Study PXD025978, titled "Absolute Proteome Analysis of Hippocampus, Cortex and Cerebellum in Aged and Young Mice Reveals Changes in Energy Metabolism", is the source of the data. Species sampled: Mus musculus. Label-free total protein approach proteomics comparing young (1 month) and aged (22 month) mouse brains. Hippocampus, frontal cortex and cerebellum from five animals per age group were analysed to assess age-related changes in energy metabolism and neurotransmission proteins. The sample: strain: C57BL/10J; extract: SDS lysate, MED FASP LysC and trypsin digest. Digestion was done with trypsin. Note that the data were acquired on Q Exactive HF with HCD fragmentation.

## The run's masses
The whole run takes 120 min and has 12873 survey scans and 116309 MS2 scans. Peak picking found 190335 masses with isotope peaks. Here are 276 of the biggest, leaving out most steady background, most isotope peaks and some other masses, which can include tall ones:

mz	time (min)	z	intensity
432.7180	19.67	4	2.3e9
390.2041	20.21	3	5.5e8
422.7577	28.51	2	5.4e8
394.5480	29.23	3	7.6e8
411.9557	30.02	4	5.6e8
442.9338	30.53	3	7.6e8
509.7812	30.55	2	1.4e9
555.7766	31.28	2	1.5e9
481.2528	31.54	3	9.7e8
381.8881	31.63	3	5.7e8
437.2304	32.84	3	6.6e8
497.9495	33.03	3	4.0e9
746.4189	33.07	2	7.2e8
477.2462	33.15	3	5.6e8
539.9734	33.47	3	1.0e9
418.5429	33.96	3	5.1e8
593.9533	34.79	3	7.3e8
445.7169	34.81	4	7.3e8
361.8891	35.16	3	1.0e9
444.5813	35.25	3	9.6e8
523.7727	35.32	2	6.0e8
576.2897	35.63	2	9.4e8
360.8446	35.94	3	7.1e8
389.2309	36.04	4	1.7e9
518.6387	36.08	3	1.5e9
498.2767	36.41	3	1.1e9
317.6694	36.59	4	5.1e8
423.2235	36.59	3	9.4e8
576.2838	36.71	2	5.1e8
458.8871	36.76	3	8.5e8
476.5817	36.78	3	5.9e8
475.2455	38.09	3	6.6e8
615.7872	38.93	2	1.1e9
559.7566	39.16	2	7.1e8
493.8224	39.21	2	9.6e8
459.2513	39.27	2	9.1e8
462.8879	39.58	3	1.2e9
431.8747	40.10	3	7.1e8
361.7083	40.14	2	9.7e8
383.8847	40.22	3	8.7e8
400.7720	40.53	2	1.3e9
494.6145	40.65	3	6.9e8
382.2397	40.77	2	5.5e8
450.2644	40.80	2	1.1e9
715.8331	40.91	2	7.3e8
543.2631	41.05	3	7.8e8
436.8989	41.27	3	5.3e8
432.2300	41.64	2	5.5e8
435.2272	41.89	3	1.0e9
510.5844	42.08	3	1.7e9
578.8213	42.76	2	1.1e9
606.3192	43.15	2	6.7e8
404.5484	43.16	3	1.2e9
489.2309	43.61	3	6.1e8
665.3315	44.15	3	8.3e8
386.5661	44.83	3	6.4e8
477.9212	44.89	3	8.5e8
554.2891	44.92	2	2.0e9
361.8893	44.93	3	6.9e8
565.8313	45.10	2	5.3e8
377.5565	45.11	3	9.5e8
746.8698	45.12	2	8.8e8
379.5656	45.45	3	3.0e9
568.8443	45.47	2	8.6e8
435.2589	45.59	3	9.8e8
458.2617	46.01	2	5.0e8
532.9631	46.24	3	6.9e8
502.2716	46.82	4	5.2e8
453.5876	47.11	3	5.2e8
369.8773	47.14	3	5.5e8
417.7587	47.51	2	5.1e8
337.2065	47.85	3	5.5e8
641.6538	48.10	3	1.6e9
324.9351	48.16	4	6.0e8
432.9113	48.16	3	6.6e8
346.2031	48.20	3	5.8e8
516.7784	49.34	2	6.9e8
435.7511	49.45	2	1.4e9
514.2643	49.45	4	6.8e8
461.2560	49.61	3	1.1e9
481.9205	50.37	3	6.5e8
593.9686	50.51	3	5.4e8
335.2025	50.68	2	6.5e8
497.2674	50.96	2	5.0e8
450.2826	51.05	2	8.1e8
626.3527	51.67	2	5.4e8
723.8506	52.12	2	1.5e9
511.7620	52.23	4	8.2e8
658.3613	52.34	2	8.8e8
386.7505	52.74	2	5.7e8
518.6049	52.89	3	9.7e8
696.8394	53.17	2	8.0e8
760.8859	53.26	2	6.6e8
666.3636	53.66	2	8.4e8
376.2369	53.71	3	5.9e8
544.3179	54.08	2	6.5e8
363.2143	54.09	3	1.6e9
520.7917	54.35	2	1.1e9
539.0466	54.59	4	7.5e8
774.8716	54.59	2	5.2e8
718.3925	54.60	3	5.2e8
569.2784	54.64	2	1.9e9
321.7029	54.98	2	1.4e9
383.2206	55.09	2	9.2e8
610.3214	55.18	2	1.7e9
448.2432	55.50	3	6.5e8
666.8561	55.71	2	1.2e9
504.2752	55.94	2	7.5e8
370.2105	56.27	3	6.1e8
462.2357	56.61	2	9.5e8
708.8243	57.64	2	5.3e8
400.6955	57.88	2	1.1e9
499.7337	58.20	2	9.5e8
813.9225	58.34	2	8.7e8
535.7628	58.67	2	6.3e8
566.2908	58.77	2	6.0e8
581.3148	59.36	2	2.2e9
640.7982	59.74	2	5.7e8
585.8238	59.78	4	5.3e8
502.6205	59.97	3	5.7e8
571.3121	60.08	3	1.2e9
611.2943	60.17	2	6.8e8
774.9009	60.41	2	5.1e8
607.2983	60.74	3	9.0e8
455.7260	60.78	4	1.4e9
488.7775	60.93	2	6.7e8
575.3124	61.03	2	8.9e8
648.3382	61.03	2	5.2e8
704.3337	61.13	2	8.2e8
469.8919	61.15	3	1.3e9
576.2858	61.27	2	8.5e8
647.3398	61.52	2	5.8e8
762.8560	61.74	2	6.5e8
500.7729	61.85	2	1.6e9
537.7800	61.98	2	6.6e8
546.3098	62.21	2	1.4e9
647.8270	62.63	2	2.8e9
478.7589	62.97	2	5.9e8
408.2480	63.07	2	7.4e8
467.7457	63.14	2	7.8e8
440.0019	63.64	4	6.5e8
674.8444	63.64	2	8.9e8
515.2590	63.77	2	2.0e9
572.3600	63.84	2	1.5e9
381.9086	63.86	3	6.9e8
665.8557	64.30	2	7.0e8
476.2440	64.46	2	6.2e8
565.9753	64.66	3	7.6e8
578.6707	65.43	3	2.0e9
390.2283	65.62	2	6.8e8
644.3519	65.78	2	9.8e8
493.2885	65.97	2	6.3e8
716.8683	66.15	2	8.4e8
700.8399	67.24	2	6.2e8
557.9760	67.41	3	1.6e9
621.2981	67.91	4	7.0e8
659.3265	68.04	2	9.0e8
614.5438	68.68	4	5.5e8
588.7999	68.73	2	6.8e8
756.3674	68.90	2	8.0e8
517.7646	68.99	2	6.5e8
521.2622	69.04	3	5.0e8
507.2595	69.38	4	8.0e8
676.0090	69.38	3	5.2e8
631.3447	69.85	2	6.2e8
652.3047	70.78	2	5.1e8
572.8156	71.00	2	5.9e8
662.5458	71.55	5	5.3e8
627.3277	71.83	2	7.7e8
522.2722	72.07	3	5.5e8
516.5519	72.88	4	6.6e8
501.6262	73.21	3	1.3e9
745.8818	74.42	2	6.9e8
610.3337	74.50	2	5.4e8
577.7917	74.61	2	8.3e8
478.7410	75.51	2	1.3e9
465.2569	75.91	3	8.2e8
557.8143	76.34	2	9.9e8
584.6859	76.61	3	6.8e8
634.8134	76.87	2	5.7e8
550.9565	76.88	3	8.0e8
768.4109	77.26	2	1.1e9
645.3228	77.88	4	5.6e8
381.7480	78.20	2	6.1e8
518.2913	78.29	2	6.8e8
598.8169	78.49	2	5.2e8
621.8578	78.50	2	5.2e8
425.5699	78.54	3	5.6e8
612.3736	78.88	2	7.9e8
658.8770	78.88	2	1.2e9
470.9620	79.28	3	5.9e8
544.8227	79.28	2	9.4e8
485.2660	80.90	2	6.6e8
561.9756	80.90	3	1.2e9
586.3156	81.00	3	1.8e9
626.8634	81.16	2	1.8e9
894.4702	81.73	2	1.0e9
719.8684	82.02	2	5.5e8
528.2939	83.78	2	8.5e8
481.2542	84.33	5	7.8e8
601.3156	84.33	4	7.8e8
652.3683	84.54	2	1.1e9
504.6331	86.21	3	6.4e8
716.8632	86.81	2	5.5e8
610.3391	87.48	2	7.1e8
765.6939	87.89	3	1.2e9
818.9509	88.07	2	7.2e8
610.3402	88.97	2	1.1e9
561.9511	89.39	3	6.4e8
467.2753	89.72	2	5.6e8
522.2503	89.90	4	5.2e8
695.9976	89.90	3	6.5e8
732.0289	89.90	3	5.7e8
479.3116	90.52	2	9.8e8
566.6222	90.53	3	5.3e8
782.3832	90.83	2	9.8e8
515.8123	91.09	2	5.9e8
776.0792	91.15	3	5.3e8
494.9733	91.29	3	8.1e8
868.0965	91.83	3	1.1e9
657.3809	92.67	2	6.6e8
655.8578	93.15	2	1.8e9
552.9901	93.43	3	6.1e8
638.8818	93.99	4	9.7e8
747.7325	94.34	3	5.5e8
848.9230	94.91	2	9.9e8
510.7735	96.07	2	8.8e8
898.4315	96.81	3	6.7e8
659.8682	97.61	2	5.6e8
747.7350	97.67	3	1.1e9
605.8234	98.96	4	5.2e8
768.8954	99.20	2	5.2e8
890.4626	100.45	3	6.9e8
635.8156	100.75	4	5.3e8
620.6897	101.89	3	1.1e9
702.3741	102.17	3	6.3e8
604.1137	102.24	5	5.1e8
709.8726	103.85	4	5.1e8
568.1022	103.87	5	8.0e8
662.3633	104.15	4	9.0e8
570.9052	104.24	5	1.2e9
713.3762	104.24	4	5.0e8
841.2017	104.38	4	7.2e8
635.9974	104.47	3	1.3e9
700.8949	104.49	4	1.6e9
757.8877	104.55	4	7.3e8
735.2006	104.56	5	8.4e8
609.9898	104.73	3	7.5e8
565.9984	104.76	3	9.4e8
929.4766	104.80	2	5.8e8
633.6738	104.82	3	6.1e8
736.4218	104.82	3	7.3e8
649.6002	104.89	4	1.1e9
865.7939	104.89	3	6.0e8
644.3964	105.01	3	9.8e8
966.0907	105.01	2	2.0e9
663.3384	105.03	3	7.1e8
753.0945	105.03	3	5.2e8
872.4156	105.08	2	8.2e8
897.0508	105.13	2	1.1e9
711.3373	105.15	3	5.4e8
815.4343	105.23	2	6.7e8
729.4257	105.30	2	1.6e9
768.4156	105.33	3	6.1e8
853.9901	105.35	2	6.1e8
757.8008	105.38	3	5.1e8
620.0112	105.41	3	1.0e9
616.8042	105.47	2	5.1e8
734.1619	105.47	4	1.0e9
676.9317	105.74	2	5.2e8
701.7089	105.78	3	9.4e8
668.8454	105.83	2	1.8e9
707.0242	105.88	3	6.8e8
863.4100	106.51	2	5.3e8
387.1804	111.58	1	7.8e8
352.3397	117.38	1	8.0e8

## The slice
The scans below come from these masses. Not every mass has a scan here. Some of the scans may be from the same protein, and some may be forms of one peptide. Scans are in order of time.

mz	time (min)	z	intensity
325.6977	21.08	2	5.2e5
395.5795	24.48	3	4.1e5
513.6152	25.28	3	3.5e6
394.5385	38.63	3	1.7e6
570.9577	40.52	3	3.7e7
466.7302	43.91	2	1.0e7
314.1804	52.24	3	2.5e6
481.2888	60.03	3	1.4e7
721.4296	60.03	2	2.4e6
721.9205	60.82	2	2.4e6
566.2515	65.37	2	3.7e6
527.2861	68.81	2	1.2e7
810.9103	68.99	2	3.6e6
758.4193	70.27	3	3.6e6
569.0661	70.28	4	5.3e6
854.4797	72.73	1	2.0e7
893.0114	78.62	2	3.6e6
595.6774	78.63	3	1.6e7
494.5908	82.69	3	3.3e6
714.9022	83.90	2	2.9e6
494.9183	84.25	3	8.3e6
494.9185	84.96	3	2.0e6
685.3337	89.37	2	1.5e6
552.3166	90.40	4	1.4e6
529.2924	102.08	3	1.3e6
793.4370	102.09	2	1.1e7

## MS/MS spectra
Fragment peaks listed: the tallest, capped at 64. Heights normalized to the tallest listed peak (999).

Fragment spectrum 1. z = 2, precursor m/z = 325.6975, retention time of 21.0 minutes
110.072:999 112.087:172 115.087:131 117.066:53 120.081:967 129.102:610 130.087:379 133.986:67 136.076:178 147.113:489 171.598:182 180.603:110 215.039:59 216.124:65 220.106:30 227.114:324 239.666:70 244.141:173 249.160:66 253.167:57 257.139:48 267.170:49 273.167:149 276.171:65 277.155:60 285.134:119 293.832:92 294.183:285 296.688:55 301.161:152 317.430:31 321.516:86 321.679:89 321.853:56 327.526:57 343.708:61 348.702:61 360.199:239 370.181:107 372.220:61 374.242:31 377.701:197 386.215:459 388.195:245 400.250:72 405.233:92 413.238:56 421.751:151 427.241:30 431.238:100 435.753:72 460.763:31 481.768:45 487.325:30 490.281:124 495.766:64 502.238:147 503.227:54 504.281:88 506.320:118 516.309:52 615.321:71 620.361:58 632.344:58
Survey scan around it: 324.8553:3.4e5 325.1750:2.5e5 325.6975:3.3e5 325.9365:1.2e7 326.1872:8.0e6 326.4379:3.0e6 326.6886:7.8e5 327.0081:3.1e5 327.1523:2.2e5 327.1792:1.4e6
Assignments: none
Suggested sequence: not identified
Several fragments fit a peptide of similar m/z: SRGSNLRVHFK, charge 4, m/z 325.94; its peaks: 147.113 -> y1, 244.141 -> b2, 294.183 -> y2, 301.161 -> b3, 388.195 -> b4, 431.238 -> y3, 502.238 -> b5, 615.321 -> b6

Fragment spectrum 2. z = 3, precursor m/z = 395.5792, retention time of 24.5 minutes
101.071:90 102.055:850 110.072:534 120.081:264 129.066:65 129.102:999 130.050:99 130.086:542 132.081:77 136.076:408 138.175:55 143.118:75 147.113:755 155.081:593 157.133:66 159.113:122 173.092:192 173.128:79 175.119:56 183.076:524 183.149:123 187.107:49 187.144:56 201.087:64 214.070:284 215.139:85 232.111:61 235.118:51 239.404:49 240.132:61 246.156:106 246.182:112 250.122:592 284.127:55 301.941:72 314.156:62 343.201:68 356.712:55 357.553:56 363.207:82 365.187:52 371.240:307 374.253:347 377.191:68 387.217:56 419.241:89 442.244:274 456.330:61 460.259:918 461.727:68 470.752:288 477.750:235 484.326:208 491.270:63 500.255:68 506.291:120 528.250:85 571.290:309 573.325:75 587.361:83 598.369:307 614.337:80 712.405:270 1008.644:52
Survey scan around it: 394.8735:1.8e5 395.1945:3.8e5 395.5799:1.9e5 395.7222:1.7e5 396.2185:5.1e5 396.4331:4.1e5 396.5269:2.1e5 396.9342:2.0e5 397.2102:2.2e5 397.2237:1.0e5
Assignments: 147.113 -> y1, 374.253 -> y3, 587.361 -> y5, 371.240 -> b3, 484.326 -> b4, 598.369 -> b5, 712.405 -> b6, 356.712 -> b6^2, 129.102 -> y1-H2O, 130.086 -> y1-NH3, 456.330 -> a4
Suggested sequence: RLTINNVARK
Chance of being right: 98%
From: Leucine-rich repeat-containing protein 49 (Lrrc49, Q91YK0)

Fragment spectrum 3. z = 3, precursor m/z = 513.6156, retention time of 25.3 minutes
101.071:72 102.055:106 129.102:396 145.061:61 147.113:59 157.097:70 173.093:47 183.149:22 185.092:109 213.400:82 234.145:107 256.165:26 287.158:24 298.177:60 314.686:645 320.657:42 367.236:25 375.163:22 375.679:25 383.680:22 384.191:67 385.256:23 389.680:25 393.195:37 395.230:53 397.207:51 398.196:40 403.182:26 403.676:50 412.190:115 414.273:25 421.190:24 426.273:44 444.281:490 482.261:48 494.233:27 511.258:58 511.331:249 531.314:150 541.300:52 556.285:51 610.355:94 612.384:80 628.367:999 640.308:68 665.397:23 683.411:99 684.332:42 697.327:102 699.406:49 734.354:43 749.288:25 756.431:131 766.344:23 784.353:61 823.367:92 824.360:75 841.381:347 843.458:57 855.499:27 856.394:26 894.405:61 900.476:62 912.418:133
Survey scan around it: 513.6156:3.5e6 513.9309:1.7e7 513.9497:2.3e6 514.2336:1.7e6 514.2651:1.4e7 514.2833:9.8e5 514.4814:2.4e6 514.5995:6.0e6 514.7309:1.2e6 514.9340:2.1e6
Assignments: 147.113 -> y1, 414.273 -> y4, 511.331 -> y5, 256.165 -> y5^2, 612.384 -> y6, 683.411 -> y7, 855.499 -> y9, 556.285 -> b5, 684.332 -> b6, 393.195 -> b7^2, 129.102 -> y1-H2O, 298.177 -> y6-NH3^2, 665.397 -> y7-H2O, 384.191 -> b7-H2O^2, 173.093 -> a2, 101.071 -> imm Q, 102.055 -> imm E
Suggested sequence: AERQAQTAATPPVAK
Chance of being right: 90%
From: Gamma-aminobutyric acid receptor subunit alpha-6 (Gabra6, P16305)
Probably mixed in: KPGNNEGSGAPSPLSK, charge 3, m/z 513.93; its peaks: 234.145 -> y2, 444.281 -> y4, 531.314 -> y5, 628.367 -> y6, 640.308 -> b6, 697.327 -> b7, 699.406 -> y7, 756.431 -> y8, 841.381 -> b9, 843.458 -> y9, 900.476 -> y10, 912.418 -> b10

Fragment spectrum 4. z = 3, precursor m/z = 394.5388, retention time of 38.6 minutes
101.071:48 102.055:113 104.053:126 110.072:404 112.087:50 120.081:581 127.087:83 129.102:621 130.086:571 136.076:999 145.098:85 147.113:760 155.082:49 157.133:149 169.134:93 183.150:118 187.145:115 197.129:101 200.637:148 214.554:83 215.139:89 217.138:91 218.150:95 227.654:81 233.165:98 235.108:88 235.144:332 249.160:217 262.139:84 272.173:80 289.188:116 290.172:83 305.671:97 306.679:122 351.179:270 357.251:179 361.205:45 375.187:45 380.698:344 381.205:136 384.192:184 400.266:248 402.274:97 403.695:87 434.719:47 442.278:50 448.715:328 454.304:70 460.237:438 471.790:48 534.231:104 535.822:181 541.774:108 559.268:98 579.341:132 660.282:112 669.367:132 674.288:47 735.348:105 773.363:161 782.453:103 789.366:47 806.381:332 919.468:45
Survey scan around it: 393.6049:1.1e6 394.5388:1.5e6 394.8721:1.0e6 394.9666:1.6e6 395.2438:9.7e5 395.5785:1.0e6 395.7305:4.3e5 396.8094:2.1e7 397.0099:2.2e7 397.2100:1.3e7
Assignments: 147.113 -> y1, 262.139 -> y2, 361.205 -> y3, 735.348 -> y6, 806.381 -> y7, 403.695 -> y7^2, 919.468 -> y8, 460.237 -> y8^2, 541.774 -> y9^2, 129.102 -> y1-H2O, 130.086 -> y1-NH3, 789.366 -> y7-NH3, 235.144 -> a2, 112.087 -> imm R-NH3, 136.076 -> imm Y
Suggested sequence: VYLACRDVDK
Chance of being right: 99%
From: Retinol dehydrogenase 11 (Rdh11, Q9QYF1)
Probably mixed in: LQRSPSILAAK, charge 3, m/z 395.24; its peaks: 218.150 -> y2, 289.188 -> y3, 402.274 -> y4, 669.367 -> b6, 782.453 -> b7

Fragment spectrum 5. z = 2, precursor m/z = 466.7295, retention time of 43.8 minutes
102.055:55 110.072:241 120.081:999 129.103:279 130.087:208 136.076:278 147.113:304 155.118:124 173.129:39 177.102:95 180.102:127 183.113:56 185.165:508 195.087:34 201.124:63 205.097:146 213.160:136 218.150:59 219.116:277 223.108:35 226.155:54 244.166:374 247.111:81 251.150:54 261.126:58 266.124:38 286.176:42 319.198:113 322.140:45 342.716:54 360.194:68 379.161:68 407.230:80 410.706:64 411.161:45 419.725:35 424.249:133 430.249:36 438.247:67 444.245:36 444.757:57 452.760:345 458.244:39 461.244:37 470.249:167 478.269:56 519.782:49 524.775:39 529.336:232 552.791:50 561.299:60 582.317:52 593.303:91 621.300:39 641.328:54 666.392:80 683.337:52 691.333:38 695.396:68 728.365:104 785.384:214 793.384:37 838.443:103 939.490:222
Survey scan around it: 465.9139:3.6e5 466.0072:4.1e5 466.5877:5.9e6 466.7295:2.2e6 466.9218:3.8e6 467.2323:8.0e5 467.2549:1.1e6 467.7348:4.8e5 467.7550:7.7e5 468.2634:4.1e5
Assignments: 147.113 -> y1, 244.166 -> y2, 407.230 -> y3, 478.269 -> y4, 641.328 -> y5, 728.365 -> y6, 785.384 -> y7, 205.097 -> b2, 129.103 -> y1-H2O, 130.087 -> y1-NH3, 226.155 -> y2-H2O, 461.244 -> y4-NH3, 177.102 -> a2, 322.140 -> SYA internal, 379.161 -> GSYA internal, 120.081 -> imm F, 136.076 -> imm Y
Suggested sequence: FGSYAYPK
Chance of being right: 99%
From: Gamma-aminobutyric acid receptor subunit alpha-6 (Gabra6, P16305) (or a close relative)
Probably mixed in: VIM[Oxidation]VTGDHPITAK, charge 3, m/z 466.59; its peaks: 213.160 -> b2, 218.150 -> y2, 319.198 -> y3, 360.194 -> b3, 529.336 -> y5, 666.392 -> y6, 838.443 -> y8, 939.490 -> y9

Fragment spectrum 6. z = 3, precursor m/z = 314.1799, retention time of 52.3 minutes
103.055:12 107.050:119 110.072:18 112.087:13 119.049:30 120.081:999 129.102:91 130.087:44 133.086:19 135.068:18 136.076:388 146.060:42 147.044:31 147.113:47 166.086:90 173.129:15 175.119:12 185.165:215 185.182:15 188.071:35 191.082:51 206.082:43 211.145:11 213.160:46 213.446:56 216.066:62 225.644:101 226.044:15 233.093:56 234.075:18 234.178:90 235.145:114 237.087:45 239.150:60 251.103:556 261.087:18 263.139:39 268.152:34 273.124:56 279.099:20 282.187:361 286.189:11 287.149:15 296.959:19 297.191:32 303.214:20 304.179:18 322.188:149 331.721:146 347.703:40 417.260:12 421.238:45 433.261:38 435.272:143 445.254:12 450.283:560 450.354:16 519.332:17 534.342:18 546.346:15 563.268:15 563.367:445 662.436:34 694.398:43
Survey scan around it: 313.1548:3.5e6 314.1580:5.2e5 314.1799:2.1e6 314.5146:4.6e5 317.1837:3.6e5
Assignments: 147.113 -> y1, 303.214 -> y2, 450.283 -> y3, 225.644 -> y3^2, 563.367 -> y4, 282.187 -> y4^2, 662.436 -> y5, 331.721 -> y5^2, 279.099 -> b2, 129.102 -> y1-H2O, 130.087 -> y1-NH3, 286.189 -> y2-NH3, 546.346 -> y4-NH3, 261.087 -> b2-H2O, 251.103 -> a2, 185.165 -> VL-CO internal, 213.160 -> VL internal, 235.145 -> YV-CO internal, 263.139 -> YV internal, 304.179 -> FR internal, 417.260 -> LFR internal, 112.087 -> imm R-NH3, 120.081 -> imm F, 136.076 -> imm Y
Suggested sequence: DYVLFRK
Chance of being right: 99%
From: THUMP domain-containing protein 1 (Thumpd1, Q99J36)

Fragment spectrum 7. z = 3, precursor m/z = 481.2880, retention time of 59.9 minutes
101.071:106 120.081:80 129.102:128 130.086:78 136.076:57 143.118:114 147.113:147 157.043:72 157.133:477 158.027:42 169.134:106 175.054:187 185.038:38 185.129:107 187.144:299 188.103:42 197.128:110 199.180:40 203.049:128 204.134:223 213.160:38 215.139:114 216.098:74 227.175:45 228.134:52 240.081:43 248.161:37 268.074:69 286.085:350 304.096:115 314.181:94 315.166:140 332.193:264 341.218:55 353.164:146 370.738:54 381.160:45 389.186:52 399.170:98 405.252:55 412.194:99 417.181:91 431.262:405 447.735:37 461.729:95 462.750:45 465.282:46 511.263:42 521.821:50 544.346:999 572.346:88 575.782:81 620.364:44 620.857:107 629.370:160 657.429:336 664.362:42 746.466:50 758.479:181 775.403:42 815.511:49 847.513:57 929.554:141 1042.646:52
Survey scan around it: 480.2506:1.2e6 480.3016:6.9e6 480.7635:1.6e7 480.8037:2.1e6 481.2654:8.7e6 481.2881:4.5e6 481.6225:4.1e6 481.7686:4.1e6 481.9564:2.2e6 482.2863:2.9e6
Assignments: 147.113 -> y1, 248.161 -> y2, 758.479 -> y6, 815.511 -> y7, 929.554 -> y8, 465.282 -> y8^2, 1042.646 -> y9, 521.821 -> y9^2, 572.346 -> y10^2, 629.370 -> y11^2, 185.129 -> b2, 129.102 -> y1-H2O, 130.086 -> y1-NH3, 370.738 -> y6-H2O^2, 620.364 -> y11-H2O^2, 620.857 -> y11-NH3^2, 157.133 -> a2, 101.071 -> imm Q
Suggested sequence: AINTLNGLRLQTK
Chance of being right: 99%
From: ELAV-like protein 4 (Elavl4, Q61701) (or a close relative)

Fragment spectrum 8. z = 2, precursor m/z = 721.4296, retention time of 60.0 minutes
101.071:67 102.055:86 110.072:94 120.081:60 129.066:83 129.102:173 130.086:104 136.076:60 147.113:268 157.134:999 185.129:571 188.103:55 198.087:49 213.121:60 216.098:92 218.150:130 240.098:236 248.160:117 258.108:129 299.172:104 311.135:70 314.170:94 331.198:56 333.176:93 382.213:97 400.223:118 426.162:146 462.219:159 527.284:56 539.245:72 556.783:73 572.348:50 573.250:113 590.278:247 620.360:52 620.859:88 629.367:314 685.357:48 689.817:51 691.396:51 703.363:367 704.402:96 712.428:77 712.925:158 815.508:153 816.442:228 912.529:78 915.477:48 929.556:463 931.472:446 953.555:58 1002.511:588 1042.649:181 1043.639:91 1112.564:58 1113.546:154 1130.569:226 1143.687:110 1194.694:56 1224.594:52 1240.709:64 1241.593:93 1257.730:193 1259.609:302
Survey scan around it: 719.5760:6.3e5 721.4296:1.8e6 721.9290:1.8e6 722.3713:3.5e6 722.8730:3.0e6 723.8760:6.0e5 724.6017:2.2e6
Same neutral mass as scan 7, at another charge and at about the same time. Shared peaks include scan 7's b2, y1, y2, y7, y8, y9, y10^2 and y11^2.
Assignments: 147.113 -> y1, 248.160 -> y2, 815.508 -> y7, 929.556 -> y8, 1042.649 -> y9, 1143.687 -> y10, 572.348 -> y10^2, 1257.730 -> y11, 629.367 -> y11^2, 185.129 -> b2, 299.172 -> b3, 400.223 -> b4, 953.555 -> b9, 1194.694 -> b11, 129.102 -> y1-H2O, 130.086 -> y1-NH3, 912.529 -> y8-NH3, 1240.709 -> y11-NH3, 620.360 -> y11-H2O^2, 620.859 -> y11-NH3^2, 382.213 -> b4-H2O, 157.134 -> a2, 712.428 -> p-H2O^2, 188.103 -> NT-CO internal, 198.087 -> NT-H2O internal, 216.098 -> NT internal, 101.071 -> imm Q
Suggested sequence: AINTLNGLRLQTK
Chance of being right: 99%
From: ELAV-like protein 4 (Elavl4, Q61701) (or a close relative)
Probably mixed in: AIEQADLLQEDAK, charge 2, m/z 722.37; its peaks: 218.150 -> y2, 314.170 -> b3, 333.176 -> y3, 462.219 -> y4, 590.278 -> y5, 703.363 -> y6, 931.472 -> y8, 1002.511 -> y9, 1130.569 -> y10, 1259.609 -> y11

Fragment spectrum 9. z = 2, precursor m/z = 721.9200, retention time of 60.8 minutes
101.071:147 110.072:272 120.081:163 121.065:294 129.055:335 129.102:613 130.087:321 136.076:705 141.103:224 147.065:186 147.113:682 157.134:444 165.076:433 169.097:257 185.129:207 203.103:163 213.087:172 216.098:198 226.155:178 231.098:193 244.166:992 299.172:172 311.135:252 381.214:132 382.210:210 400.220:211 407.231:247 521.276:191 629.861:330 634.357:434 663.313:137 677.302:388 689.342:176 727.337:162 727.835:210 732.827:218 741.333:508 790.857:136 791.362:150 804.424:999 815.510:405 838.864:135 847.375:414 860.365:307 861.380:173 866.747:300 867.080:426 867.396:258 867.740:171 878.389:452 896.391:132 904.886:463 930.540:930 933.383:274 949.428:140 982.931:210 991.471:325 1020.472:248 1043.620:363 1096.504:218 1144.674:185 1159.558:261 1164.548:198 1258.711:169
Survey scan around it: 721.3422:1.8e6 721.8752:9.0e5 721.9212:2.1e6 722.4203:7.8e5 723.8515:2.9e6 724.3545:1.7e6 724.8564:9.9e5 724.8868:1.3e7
Against scan 8, the neutral mass is about 0.98 Da heavier. Recurring here: that scan's b2, b3, b4, y1 and y7. Moved by the same mass, divided by the ion's charge: that scan's y8 to 930.540, y9 to 1043.620, y10 to 1144.674, y11 to 1258.711, y11^2 to 629.861.
Assignments: 147.113 -> y1, 815.510 -> y7, 930.540 -> y8, 1043.620 -> y9, 1144.674 -> y10, 1258.711 -> y11, 629.861 -> y11^2, 185.129 -> b2, 299.172 -> b3, 400.220 -> b4, 129.102 -> y1-H2O, 130.087 -> y1-NH3, 382.210 -> b4-H2O, 157.134 -> a2, 101.071 -> imm Q
Suggested sequence: AINTLN[Deamidated]GLRLQTK
Chance of being right: 99%
From: ELAV-like protein 4 (Elavl4, Q61701) (or a close relative)

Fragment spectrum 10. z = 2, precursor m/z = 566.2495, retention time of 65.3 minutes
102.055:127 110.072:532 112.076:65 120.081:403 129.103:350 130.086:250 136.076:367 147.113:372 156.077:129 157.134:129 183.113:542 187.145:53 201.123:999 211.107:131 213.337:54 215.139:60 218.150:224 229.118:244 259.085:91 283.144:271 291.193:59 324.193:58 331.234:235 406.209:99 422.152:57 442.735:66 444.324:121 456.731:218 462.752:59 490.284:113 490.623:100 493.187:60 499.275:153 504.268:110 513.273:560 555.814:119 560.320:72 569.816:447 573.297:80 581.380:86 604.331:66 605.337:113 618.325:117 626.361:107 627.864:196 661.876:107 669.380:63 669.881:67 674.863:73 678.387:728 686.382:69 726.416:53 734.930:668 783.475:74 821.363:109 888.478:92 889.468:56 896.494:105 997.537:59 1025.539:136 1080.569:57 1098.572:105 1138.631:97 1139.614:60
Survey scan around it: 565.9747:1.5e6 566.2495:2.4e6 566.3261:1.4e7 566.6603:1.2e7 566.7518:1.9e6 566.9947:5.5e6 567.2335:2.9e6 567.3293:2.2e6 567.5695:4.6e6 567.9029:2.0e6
Assignments: 156.077 -> y1, 259.085 -> y2, 422.152 -> y3, 493.187 -> y4, 821.363 -> y8, 283.144 -> a2, 110.072 -> imm H, 120.081 -> imm F, 136.076 -> imm Y
Suggested sequence: FYSAGLAYCH
Chance of being right: 65%
Could also be: something unlisted (35%)
From: Retinol dehydrogenase 11 (Rdh11, Q9QYF1), if the peptide is right

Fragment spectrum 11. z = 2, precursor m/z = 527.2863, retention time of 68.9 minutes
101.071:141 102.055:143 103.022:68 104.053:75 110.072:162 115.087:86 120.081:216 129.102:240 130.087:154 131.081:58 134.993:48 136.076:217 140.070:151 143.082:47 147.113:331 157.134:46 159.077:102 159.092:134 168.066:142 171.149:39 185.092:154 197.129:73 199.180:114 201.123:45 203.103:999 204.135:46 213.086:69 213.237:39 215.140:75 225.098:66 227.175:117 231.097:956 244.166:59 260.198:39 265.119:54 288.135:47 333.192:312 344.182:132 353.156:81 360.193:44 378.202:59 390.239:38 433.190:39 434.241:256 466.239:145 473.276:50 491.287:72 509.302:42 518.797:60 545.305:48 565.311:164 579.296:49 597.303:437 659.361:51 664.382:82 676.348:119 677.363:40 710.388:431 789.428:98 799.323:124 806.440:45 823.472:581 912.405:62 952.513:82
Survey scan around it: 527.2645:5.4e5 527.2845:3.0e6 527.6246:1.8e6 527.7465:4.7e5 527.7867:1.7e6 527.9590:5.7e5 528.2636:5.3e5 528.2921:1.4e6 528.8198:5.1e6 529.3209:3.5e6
Assignments: 147.113 -> y1, 333.192 -> y2, 434.241 -> y3, 597.303 -> y4, 710.388 -> y5, 823.472 -> y6, 952.513 -> y7, 231.097 -> b2, 344.182 -> b3, 129.102 -> y1-H2O, 130.087 -> y1-NH3, 579.296 -> y4-H2O, 806.440 -> y6-NH3, 213.086 -> b2-H2O, 203.103 -> a2, 199.180 -> II-CO internal, 227.175 -> II internal, 265.119 -> YT internal, 288.135 -> TW internal, 360.193 -> IYT-H2O internal, 378.202 -> IYT internal, 390.239 -> IIY internal, 491.287 -> IIYT internal, 102.055 -> imm E, 136.076 -> imm Y, 159.092 -> imm W
Suggested sequence: TEIIYTWK
Chance of being right: 99%
From: Gamma-aminobutyric acid receptor subunit alpha-6 (Gabra6, P16305)

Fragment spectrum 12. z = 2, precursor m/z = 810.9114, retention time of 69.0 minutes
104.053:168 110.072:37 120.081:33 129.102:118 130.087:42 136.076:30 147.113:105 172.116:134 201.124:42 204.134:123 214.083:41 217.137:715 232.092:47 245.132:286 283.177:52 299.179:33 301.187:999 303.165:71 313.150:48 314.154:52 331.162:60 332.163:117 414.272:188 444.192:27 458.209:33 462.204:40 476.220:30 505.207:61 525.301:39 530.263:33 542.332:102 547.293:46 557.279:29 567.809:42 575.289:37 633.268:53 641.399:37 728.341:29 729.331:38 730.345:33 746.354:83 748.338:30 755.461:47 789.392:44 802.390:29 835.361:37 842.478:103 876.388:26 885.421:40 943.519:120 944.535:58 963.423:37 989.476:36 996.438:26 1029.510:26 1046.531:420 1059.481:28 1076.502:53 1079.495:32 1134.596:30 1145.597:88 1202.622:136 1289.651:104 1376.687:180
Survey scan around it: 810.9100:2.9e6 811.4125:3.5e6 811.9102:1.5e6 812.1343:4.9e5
Assignments: 147.113 -> y1, 204.134 -> y2, 301.187 -> y3, 414.272 -> y4, 542.332 -> y5, 641.399 -> y6, 842.478 -> y8, 943.519 -> y9, 1046.531 -> y10, 1145.597 -> y11, 1202.622 -> y12, 1289.651 -> y13, 1376.687 -> y14, 245.132 -> b2, 332.163 -> b3, 476.220 -> b5, 575.289 -> b6, 1079.495 -> b11, 129.102 -> y1-H2O, 130.087 -> y1-NH3, 283.177 -> y3-H2O, 525.301 -> y5-NH3, 1029.510 -> y10-NH3, 314.154 -> b3-H2O, 458.209 -> b5-H2O, 557.279 -> b6-H2O, 217.137 -> a2, 547.293 -> a6, 802.390 -> p-NH3^2, 201.124 -> LS internal, 214.083 -> SSG-H2O internal, 232.092 -> SSG internal, 331.162 -> SSGV internal, 104.053 -> imm M
Suggested sequence: MLSSGVCTSNVQLPGK
Chance of being right: 99%
From: Retinol dehydrogenase 11 (Rdh11, Q9QYF1)

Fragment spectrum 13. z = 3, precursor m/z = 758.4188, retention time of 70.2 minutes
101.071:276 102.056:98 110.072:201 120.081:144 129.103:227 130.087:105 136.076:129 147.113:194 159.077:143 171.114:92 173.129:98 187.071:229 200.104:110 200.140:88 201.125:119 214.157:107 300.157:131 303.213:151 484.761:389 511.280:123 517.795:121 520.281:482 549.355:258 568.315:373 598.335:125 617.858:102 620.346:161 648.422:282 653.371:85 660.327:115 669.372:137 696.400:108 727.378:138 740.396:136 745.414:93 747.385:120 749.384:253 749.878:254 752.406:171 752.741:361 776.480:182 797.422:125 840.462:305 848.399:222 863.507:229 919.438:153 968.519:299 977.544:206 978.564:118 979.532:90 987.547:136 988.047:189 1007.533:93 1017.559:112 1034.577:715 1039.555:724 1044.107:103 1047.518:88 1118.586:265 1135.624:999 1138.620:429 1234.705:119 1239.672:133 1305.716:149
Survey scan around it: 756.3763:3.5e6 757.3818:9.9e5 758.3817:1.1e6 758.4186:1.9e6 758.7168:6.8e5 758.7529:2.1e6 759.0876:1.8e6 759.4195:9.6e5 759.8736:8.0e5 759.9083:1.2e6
Assignments: 147.113 -> y1, 303.213 -> y2, 549.355 -> y4, 648.422 -> y5, 776.480 -> y6, 863.507 -> y7, 977.544 -> y8, 1034.577 -> y9, 517.795 -> y9^2, 1135.624 -> y10, 568.315 -> y10^2, 1234.705 -> y11, 617.858 -> y11^2, 1305.716 -> y12, 653.371 -> y12^2, 987.547 -> y18^2, 1044.107 -> y19^2, 696.400 -> y19^3, 187.071 -> b2, 300.157 -> b3, 598.335 -> b6, 727.378 -> b7, 840.462 -> b8, 968.519 -> b9, 484.761 -> b9^2, 1039.555 -> b10, 520.281 -> b10^2, 1138.620 -> b11, 1239.672 -> b12, 620.346 -> b12^2, 749.384 -> b15^2, 129.103 -> y1-H2O, 130.087 -> y1-NH3, 1017.559 -> y9-NH3, 1118.586 -> y10-NH3, 511.280 -> b10-H2O^2, 159.077 -> a2, 752.406 -> p-H2O^3, 752.741 -> p-NH3^3, 171.114 -> AV internal, 173.129 -> VT-CO internal, 200.104 -> QA internal, 201.125 -> VT internal, 101.071 -> imm Q, 102.056 -> imm E, 120.081 -> imm F, 988.047 -> y18^2 M+1
Suggested sequence: GELAAREIQAVTGNSQVFVRK
Chance of being right: 99%
From: Retinol dehydrogenase 11 (Rdh11, Q9QYF1)

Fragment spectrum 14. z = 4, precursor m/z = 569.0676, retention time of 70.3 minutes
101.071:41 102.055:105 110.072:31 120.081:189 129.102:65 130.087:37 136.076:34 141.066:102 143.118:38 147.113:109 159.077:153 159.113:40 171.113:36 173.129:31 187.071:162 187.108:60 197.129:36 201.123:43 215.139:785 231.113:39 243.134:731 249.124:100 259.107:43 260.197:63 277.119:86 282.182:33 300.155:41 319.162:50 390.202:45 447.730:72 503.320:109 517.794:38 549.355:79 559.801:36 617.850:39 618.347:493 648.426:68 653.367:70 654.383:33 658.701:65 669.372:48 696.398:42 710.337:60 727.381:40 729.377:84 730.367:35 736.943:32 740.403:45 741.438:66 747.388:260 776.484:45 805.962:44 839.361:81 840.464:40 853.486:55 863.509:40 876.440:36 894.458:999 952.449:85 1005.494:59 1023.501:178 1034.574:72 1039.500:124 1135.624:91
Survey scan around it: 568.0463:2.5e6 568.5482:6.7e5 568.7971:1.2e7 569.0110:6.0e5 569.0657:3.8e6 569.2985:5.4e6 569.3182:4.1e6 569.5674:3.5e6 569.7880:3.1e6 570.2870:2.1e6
The same neutral mass as scan 13, at another charge and at about the same time. Recurring here: scan 13's y6, y7, y9, y9^2, y10, y11^2, y12^2 and y19^3.
Assignments: 147.113 -> y1, 549.355 -> y4, 648.426 -> y5, 776.484 -> y6, 863.509 -> y7, 1034.574 -> y9, 517.794 -> y9^2, 1135.624 -> y10, 617.850 -> y11^2, 653.367 -> y12^2, 658.701 -> y18^3, 696.398 -> y19^3, 187.071 -> b2, 300.155 -> b3, 727.381 -> b7, 840.464 -> b8, 129.102 -> y1-H2O, 130.087 -> y1-NH3, 559.801 -> y10-NH3^2, 710.337 -> b7-NH3, 159.077 -> a2, 101.071 -> imm Q, 102.055 -> imm E, 120.081 -> imm F
Suggested sequence: GELAAREIQAVTGNSQVFVRK
Chance of being right: 99%
From: Retinol dehydrogenase 11 (Rdh11, Q9QYF1)
Probably mixed in: LEFEDGSVLK, charge 2, m/z 568.80; its peaks: 243.134 -> b2, 260.197 -> y2, 390.202 -> b3, 503.320 -> y5, 618.347 -> y6, 747.388 -> y7, 894.458 -> y8, 1023.501 -> y9

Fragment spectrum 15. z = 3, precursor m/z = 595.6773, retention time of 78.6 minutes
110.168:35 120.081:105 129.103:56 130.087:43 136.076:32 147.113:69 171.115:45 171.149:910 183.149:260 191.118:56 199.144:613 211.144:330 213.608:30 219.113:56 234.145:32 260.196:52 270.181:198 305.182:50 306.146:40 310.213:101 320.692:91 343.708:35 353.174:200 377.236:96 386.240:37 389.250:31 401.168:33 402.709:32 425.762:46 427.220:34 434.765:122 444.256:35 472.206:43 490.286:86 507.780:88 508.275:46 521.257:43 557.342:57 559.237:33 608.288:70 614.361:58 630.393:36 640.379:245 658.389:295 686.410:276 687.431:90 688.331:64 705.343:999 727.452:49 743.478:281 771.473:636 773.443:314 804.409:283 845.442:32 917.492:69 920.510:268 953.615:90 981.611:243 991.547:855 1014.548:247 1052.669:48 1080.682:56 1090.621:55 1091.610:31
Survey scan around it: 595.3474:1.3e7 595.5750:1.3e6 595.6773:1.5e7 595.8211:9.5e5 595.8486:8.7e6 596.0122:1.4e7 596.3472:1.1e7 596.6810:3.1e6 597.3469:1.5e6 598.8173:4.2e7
Assignments: 147.113 -> y1, 234.145 -> y2, 305.182 -> y3, 521.257 -> y5, 608.288 -> y6, 705.343 -> y7, 353.174 -> y7^2, 804.409 -> y8, 402.709 -> y8^2, 917.492 -> y9, 1014.548 -> y10, 507.780 -> y10^2, 444.256 -> b4, 557.342 -> b5, 658.389 -> b6, 771.473 -> b7, 386.240 -> b7^2, 434.765 -> b8^2, 981.611 -> b9, 1080.682 -> b10, 129.103 -> y1-H2O, 130.087 -> y1-NH3, 640.379 -> b6-H2O, 320.692 -> b6-H2O^2, 377.236 -> b7-H2O^2, 425.762 -> b8-H2O^2, 630.393 -> a6, 743.478 -> a7, 953.615 -> a9, 183.149 -> LP-CO internal, 211.144 -> LP internal, 310.213 -> PIV internal, 401.168 -> PSSE internal, 472.206 -> PSSEA internal, 559.237 -> PSSEAS internal
Suggested sequence: RISSLTLPIVPSSEASK
Chance of being right: 99%
From: Gamma-aminobutyric acid receptor subunit alpha-6 (Gabra6, P16305)
Probably mixed in: VVAFSPVTELK, charge 2, m/z 595.35; its peaks: 199.144 -> b2, 260.196 -> y2, 270.181 -> b3, 490.286 -> y4, 686.410 -> y6, 773.443 -> y7, 920.510 -> y8, 991.547 -> y9, 1090.621 -> y10

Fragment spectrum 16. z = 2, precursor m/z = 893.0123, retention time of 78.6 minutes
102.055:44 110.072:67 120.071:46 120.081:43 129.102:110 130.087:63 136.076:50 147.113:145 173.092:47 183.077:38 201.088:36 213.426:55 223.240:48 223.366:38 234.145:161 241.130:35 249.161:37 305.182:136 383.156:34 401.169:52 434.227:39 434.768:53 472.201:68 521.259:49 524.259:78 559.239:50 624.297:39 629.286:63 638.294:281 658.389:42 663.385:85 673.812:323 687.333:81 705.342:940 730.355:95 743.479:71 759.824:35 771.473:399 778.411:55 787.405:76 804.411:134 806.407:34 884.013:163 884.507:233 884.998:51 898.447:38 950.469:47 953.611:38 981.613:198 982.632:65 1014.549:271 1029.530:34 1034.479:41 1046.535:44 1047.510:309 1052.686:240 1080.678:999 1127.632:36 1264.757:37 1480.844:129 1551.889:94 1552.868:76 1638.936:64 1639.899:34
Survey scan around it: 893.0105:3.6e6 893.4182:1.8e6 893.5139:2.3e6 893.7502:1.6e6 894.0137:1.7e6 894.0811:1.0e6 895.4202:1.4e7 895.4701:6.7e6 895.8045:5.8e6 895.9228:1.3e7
Same neutral mass as scan 15, in a different charge state and at about the same time. The peaks in common include that scan's b10, y1, y2, y3, y5, y7, y8 and y10.
Assignments: 147.113 -> y1, 234.145 -> y2, 305.182 -> y3, 434.227 -> y4, 521.259 -> y5, 705.342 -> y7, 804.411 -> y8, 1014.549 -> y10, 1127.632 -> y11, 658.389 -> b6, 771.473 -> b7, 434.768 -> b8^2, 981.613 -> b9, 1080.678 -> b10, 1264.757 -> b12, 1480.844 -> b14, 1551.889 -> b15, 129.102 -> y1-H2O, 130.087 -> y1-NH3, 687.333 -> y7-H2O, 743.479 -> a7, 953.611 -> a9, 1052.686 -> a10, 884.013 -> p-H2O^2, 173.092 -> EA-CO internal, 183.077 -> EA-H2O internal, 201.088 -> EA internal, 401.169 -> PSSE internal, 472.201 -> PSSEA internal, 559.239 -> PSSEAS internal, 102.055 -> imm E
Suggested sequence: RISSLTLPIVPSSEASK
Chance of being right: 99%
From: Gamma-aminobutyric acid receptor subunit alpha-6 (Gabra6, P16305)

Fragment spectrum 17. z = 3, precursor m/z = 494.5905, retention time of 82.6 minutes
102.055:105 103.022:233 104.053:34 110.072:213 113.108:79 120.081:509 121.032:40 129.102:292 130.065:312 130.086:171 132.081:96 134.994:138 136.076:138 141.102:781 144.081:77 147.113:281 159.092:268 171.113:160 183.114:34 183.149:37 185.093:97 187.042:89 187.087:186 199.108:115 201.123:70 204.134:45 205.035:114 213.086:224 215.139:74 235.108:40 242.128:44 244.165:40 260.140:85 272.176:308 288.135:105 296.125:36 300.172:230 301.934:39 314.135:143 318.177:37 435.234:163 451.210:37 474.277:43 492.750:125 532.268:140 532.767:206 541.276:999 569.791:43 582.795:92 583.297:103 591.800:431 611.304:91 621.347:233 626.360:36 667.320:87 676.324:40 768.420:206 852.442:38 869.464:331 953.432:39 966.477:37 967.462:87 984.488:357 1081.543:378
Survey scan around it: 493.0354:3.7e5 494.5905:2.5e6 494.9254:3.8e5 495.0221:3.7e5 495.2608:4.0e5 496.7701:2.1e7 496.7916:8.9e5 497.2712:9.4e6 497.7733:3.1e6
Assignments: 147.113 -> y1, 204.134 -> y2, 318.177 -> y3, 474.277 -> y4, 621.347 -> y5, 768.420 -> y6, 869.464 -> y7, 435.234 -> y7^2, 984.488 -> y8, 492.750 -> y8^2, 1081.543 -> y9, 541.276 -> y9^2, 591.800 -> y10^2, 300.172 -> b2, 582.795 -> b9^2, 129.102 -> y1-H2O, 130.086 -> y1-NH3, 852.442 -> y7-NH3, 966.477 -> y8-H2O, 967.462 -> y8-NH3, 532.268 -> y9-H2O^2, 532.767 -> y9-NH3^2, 676.324 -> y11-NH3^2, 272.176 -> a2, 171.113 -> TP-CO internal, 185.093 -> PD-CO internal, 199.108 -> TP internal, 213.086 -> PD internal, 260.140 -> WT-CO internal, 288.135 -> WT internal, 296.125 -> TPD-H2O internal, 314.135 -> TPD internal, 120.081 -> imm F, 159.092 -> imm W, 583.297 -> b9^2 M+1
Suggested sequence: IWTPDTFFRNGK
Chance of being right: 99%
From: Gamma-aminobutyric acid receptor subunit alpha-6 (Gabra6, P16305)

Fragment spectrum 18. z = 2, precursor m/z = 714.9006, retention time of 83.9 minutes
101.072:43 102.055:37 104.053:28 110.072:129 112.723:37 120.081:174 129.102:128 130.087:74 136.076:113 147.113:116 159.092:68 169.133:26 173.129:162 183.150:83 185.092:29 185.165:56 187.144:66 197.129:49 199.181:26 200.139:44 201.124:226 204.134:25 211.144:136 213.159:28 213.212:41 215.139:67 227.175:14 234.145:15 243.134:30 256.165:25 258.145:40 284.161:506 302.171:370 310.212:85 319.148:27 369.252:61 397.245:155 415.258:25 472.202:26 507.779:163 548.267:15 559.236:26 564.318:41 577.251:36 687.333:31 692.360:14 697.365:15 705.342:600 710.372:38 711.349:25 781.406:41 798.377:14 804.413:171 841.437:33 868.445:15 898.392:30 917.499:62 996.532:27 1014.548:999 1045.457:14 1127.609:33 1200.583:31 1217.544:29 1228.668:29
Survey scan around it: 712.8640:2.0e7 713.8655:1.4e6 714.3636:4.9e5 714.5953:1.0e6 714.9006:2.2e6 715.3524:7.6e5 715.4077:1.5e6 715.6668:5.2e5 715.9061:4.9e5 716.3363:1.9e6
Relative to scan 16, this peptide measures about 356.22 Da lighter. Shared peaks include scan 16's y1, y2, y7, y8 and y10. Shifted by that mass: that scan's b6 to 302.171 (b3 here), b7 to 415.258 (b4 here).
Assignments: 147.113 -> y1, 234.145 -> y2, 705.342 -> y7, 804.413 -> y8, 917.499 -> y9, 1014.548 -> y10, 507.779 -> y10^2, 564.318 -> y11^2, 1228.668 -> y12, 201.124 -> b2, 302.171 -> b3, 415.258 -> b4, 129.102 -> y1-H2O, 130.087 -> y1-NH3, 687.333 -> y7-H2O, 996.532 -> y10-H2O, 284.161 -> b3-H2O, 397.245 -> b4-H2O, 173.129 -> a2, 169.133 -> VP-CO internal, 183.150 -> LP-CO internal, 185.092 -> PS internal, 185.165 -> IV-CO internal, 187.144 -> LT-CO internal, 197.129 -> VP internal, 211.144 -> LP internal, 213.159 -> IV internal, 215.139 -> LT internal, 310.212 -> PIV internal, 472.202 -> PSSEA internal, 559.236 -> PSSEAS internal, 102.055 -> imm E
Suggested sequence: SLTLPIVPSSEASK
Chance of being right: 99%
From: Gamma-aminobutyric acid receptor subunit alpha-6 (Gabra6, P16305)

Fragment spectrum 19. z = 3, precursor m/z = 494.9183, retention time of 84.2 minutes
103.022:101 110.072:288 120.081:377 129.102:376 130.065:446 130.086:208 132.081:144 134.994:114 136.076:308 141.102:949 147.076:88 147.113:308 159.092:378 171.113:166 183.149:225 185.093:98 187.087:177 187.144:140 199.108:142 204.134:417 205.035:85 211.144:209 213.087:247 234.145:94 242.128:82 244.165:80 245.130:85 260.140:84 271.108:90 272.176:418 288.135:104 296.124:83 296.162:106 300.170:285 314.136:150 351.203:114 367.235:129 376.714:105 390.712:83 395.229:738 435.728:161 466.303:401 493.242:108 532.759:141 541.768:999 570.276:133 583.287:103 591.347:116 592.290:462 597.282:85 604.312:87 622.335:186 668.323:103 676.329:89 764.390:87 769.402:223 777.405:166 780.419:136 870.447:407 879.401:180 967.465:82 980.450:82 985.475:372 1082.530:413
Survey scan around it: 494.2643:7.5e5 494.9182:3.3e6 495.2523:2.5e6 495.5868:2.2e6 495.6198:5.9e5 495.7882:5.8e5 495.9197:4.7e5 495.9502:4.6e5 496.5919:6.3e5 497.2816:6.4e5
Against scan 17, this peptide measures about 0.98 Da heavier. Recurring here: that scan's b2, y1 and y2. Moved by the same mass, divided by the ion's charge: scan 17's y5 to 622.335, y6 to 769.402, y7 to 870.447, y7^2 to 435.728, y8 to 985.475.
Assignments: 147.113 -> y1, 204.134 -> y2, 622.335 -> y5, 769.402 -> y6, 870.447 -> y7, 435.728 -> y7^2, 985.475 -> y8, 493.242 -> y8^2, 1082.530 -> y9, 541.768 -> y9^2, 592.290 -> y10^2, 300.170 -> b2, 129.102 -> y1-H2O, 130.086 -> y1-NH3, 967.465 -> y8-H2O, 532.759 -> y9-H2O^2, 583.287 -> y10-H2O^2, 676.329 -> y11-H2O^2, 272.176 -> a2, 171.113 -> TP-CO internal, 185.093 -> PD-CO internal, 199.108 -> TP internal, 213.087 -> PD internal, 260.140 -> WT-CO internal, 288.135 -> WT internal, 296.124 -> TPD-H2O internal, 314.136 -> TPD internal, 120.081 -> imm F, 159.092 -> imm W
Suggested sequence: IWTPDTFFRN[Deamidated]GK
Chance of being right: 98%
From: Gamma-aminobutyric acid receptor subunit alpha-6 (Gabra6, P16305)

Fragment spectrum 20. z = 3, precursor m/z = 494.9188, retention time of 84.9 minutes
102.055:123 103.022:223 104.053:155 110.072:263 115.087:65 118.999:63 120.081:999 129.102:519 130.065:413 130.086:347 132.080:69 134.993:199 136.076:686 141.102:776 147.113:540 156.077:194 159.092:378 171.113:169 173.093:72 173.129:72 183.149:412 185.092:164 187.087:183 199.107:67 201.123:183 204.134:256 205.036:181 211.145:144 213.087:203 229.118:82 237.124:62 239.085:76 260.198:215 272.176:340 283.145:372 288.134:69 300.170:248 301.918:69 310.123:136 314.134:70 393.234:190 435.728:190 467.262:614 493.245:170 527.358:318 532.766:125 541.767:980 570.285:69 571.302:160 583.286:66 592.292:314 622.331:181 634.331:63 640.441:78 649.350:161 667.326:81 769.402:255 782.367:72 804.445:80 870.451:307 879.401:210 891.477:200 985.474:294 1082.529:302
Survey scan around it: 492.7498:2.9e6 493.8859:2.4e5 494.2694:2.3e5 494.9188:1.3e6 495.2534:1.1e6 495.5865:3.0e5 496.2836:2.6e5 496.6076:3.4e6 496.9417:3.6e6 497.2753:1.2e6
Same precursor as scan 19. Shared peaks include that scan's y6, y7, y7^2, y8, y8^2, y9, y9^2 and y10^2.
Assignments: 147.113 -> y1, 204.134 -> y2, 622.331 -> y5, 769.402 -> y6, 870.451 -> y7, 435.728 -> y7^2, 985.474 -> y8, 493.245 -> y8^2, 1082.529 -> y9, 541.767 -> y9^2, 592.292 -> y10^2, 300.170 -> b2, 129.102 -> y1-H2O, 130.086 -> y1-NH3, 532.766 -> y9-H2O^2, 583.286 -> y10-H2O^2, 272.176 -> a2, 171.113 -> TP-CO internal, 185.092 -> PD-CO internal, 199.107 -> TP internal, 213.087 -> PD internal, 288.134 -> WT internal, 314.134 -> TPD internal, 120.081 -> imm F, 159.092 -> imm W
Suggested sequence: IWTPDTFFRN[Deamidated]GK
Chance of being right: 95%
From: Gamma-aminobutyric acid receptor subunit alpha-6 (Gabra6, P16305)

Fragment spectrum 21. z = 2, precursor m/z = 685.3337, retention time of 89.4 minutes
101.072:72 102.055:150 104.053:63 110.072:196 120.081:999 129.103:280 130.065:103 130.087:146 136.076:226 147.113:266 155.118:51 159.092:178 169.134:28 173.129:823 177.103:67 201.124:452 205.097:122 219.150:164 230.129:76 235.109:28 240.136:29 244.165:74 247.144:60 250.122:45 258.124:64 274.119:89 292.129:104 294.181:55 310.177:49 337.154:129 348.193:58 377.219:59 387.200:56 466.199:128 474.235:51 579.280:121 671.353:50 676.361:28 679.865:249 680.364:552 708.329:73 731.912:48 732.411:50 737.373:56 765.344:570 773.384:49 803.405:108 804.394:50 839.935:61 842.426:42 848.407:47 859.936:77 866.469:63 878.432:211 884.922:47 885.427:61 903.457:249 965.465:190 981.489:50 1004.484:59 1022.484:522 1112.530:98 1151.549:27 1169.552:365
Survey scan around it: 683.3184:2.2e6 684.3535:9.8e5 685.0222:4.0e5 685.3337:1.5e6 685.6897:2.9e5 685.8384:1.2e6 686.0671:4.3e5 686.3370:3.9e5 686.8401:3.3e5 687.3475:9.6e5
Assignments: 147.113 -> y1, 250.122 -> y2, 337.154 -> y3, 466.199 -> y4, 579.280 -> y5, 708.329 -> y6, 765.344 -> y7, 878.432 -> y8, 965.465 -> y9, 1022.484 -> y10, 1169.552 -> y11, 201.124 -> b2, 348.193 -> b3, 129.103 -> y1-H2O, 130.087 -> y1-NH3, 1004.484 -> y10-H2O, 1151.549 -> y11-H2O, 387.200 -> b4-H2O, 474.235 -> b5-H2O, 773.384 -> b8-H2O, 173.129 -> a2, 177.103 -> FG-CO internal, 205.097 -> FG internal, 274.119 -> FGS-H2O internal, 292.129 -> FGS internal, 102.055 -> imm E, 120.081 -> imm F
Suggested sequence: SLFGSIGEIESCK
Chance of being right: 90%
From: ELAV-like protein 4 (Elavl4, Q61701) (or a close relative)

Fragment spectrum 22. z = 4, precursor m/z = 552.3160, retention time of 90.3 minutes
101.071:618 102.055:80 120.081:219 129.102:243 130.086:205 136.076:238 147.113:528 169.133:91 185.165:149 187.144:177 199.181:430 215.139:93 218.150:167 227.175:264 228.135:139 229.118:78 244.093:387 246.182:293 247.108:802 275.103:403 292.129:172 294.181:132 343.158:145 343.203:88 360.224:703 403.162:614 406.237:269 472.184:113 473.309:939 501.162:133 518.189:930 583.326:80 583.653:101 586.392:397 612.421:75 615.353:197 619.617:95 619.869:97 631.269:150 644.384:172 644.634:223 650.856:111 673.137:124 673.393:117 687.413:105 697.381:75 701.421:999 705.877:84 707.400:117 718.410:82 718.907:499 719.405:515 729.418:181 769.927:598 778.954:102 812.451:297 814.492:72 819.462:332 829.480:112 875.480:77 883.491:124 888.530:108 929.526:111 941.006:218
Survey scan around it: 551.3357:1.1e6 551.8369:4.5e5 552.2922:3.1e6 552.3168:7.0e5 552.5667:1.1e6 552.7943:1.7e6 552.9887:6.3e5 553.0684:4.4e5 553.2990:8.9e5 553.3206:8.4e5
Assignments: 147.113 -> y1, 719.405 -> y13^2, 769.927 -> y14^2, 819.462 -> y15^2, 883.491 -> y16^2, 941.006 -> y17^2, 227.175 -> b2, 129.102 -> y1-H2O, 130.086 -> y1-NH3, 199.181 -> a2, 101.071 -> imm Q, 120.081 -> imm F
Suggested sequence: ILVDQVTGVSRGVGFIRFDK
Chance of being right: 90%
From: ELAV-like protein 4 (Elavl4, Q61701)

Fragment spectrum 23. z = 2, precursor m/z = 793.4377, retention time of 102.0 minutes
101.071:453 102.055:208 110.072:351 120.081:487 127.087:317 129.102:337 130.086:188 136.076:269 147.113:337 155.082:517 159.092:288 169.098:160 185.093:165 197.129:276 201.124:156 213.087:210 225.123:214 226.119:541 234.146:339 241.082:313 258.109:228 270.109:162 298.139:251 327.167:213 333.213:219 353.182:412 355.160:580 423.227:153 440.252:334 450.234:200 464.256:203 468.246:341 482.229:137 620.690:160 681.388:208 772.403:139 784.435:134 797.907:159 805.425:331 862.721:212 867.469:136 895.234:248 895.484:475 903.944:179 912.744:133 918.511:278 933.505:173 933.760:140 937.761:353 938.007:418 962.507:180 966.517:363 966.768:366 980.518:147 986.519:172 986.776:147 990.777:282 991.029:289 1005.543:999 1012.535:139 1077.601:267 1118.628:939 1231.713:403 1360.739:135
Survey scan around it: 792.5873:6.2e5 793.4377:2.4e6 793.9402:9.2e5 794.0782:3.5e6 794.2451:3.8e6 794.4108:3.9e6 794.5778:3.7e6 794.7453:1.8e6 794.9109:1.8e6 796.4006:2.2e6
Assignments: 147.113 -> y1, 234.146 -> y2, 333.213 -> y3, 464.256 -> y4, 805.425 -> y7, 918.511 -> y8, 1005.543 -> y9, 1118.628 -> y10, 1231.713 -> y11, 1360.739 -> y12, 155.082 -> b2, 226.119 -> b3, 355.160 -> b4, 468.246 -> b5, 895.484 -> b9, 129.102 -> y1-H2O, 130.086 -> y1-NH3, 450.234 -> b5-H2O, 127.087 -> a2, 327.167 -> a4, 440.252 -> a5, 784.435 -> p-H2O^2, 169.098 -> PA internal, 201.124 -> LS internal, 298.139 -> PAE internal, 102.055 -> imm E
Suggested sequence: GPAEILSLNNLMVSK
Chance of being right: 99%
From: Gamma-aminobutyric acid receptor subunit alpha-6 (Gabra6, P16305)

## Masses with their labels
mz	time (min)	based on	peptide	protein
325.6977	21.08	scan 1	unknown	-
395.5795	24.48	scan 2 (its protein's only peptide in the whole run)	RLTINNVARK	Lrrc49 (rests on one peptide)
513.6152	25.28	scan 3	AERQAQTAATPPVAK	Gabra6
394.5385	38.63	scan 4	VYLACRDVDK	Rdh11
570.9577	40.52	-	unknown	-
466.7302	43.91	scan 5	FGSYAYPK	Gabra6 (or a close relative)
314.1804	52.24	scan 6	DYVLFRK	Thumpd1
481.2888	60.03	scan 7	AINTLNGLRLQTK	Elavl4 (or a close relative)
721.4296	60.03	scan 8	AINTLNGLRLQTK	Elavl4 (or a close relative)
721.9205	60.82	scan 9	AINTLN[Deamidated]GLRLQTK	Elavl4 (or a close relative)
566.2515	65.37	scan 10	FYSAGLAYCH (uncertain)	Rdh11, if the peptide is right
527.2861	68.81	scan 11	TEIIYTWK	Gabra6
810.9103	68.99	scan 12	MLSSGVCTSNVQLPGK	Rdh11
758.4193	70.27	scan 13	GELAAREIQAVTGNSQVFVRK	Rdh11
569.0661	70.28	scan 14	GELAAREIQAVTGNSQVFVRK	Rdh11
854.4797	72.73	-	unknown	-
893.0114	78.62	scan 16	RISSLTLPIVPSSEASK	Gabra6
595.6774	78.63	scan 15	RISSLTLPIVPSSEASK	Gabra6
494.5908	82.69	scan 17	IWTPDTFFRNGK	Gabra6
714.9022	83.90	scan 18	SLTLPIVPSSEASK	Gabra6
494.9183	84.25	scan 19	IWTPDTFFRN[Deamidated]GK	Gabra6
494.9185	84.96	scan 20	IWTPDTFFRN[Deamidated]GK	Gabra6
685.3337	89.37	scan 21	SLFGSIGEIESCK	Elavl4 (or a close relative)
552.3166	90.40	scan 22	ILVDQVTGVSRGVGFIRFDK	Elavl4
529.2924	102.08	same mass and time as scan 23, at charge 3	GPAEILSLNNLMVSK	Gabra6
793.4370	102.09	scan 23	GPAEILSLNNLMVSK	Gabra6

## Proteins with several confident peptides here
- Scans 3, 5, 11, 15, 16, 17, 18, 19, 20 and 23: 7 peptides of Gamma-aminobutyric acid receptor subunit alpha-6 (Gabra6, P16305). These scans cover residues 96-122, 174-189, 335-349 and 373-389 of its 453 residues. 1 of the peptides could also come from a close relative.
- Scans 4, 12, 13 and 14: 3 peptides of Retinol dehydrogenase 11 (Rdh11, Q9QYF1). These scans cover residues 24-39 and 65-95 of its 316 residues. Scan 10 may belong here too.
- Scans 7, 8, 9, 21 and 22: 3 peptides of ELAV-like protein 4 (Elavl4, Q61701). These scans cover residues 69-81, 108-120 and 168-187 of its 385 residues. 2 of the peptides could also come from a close relative.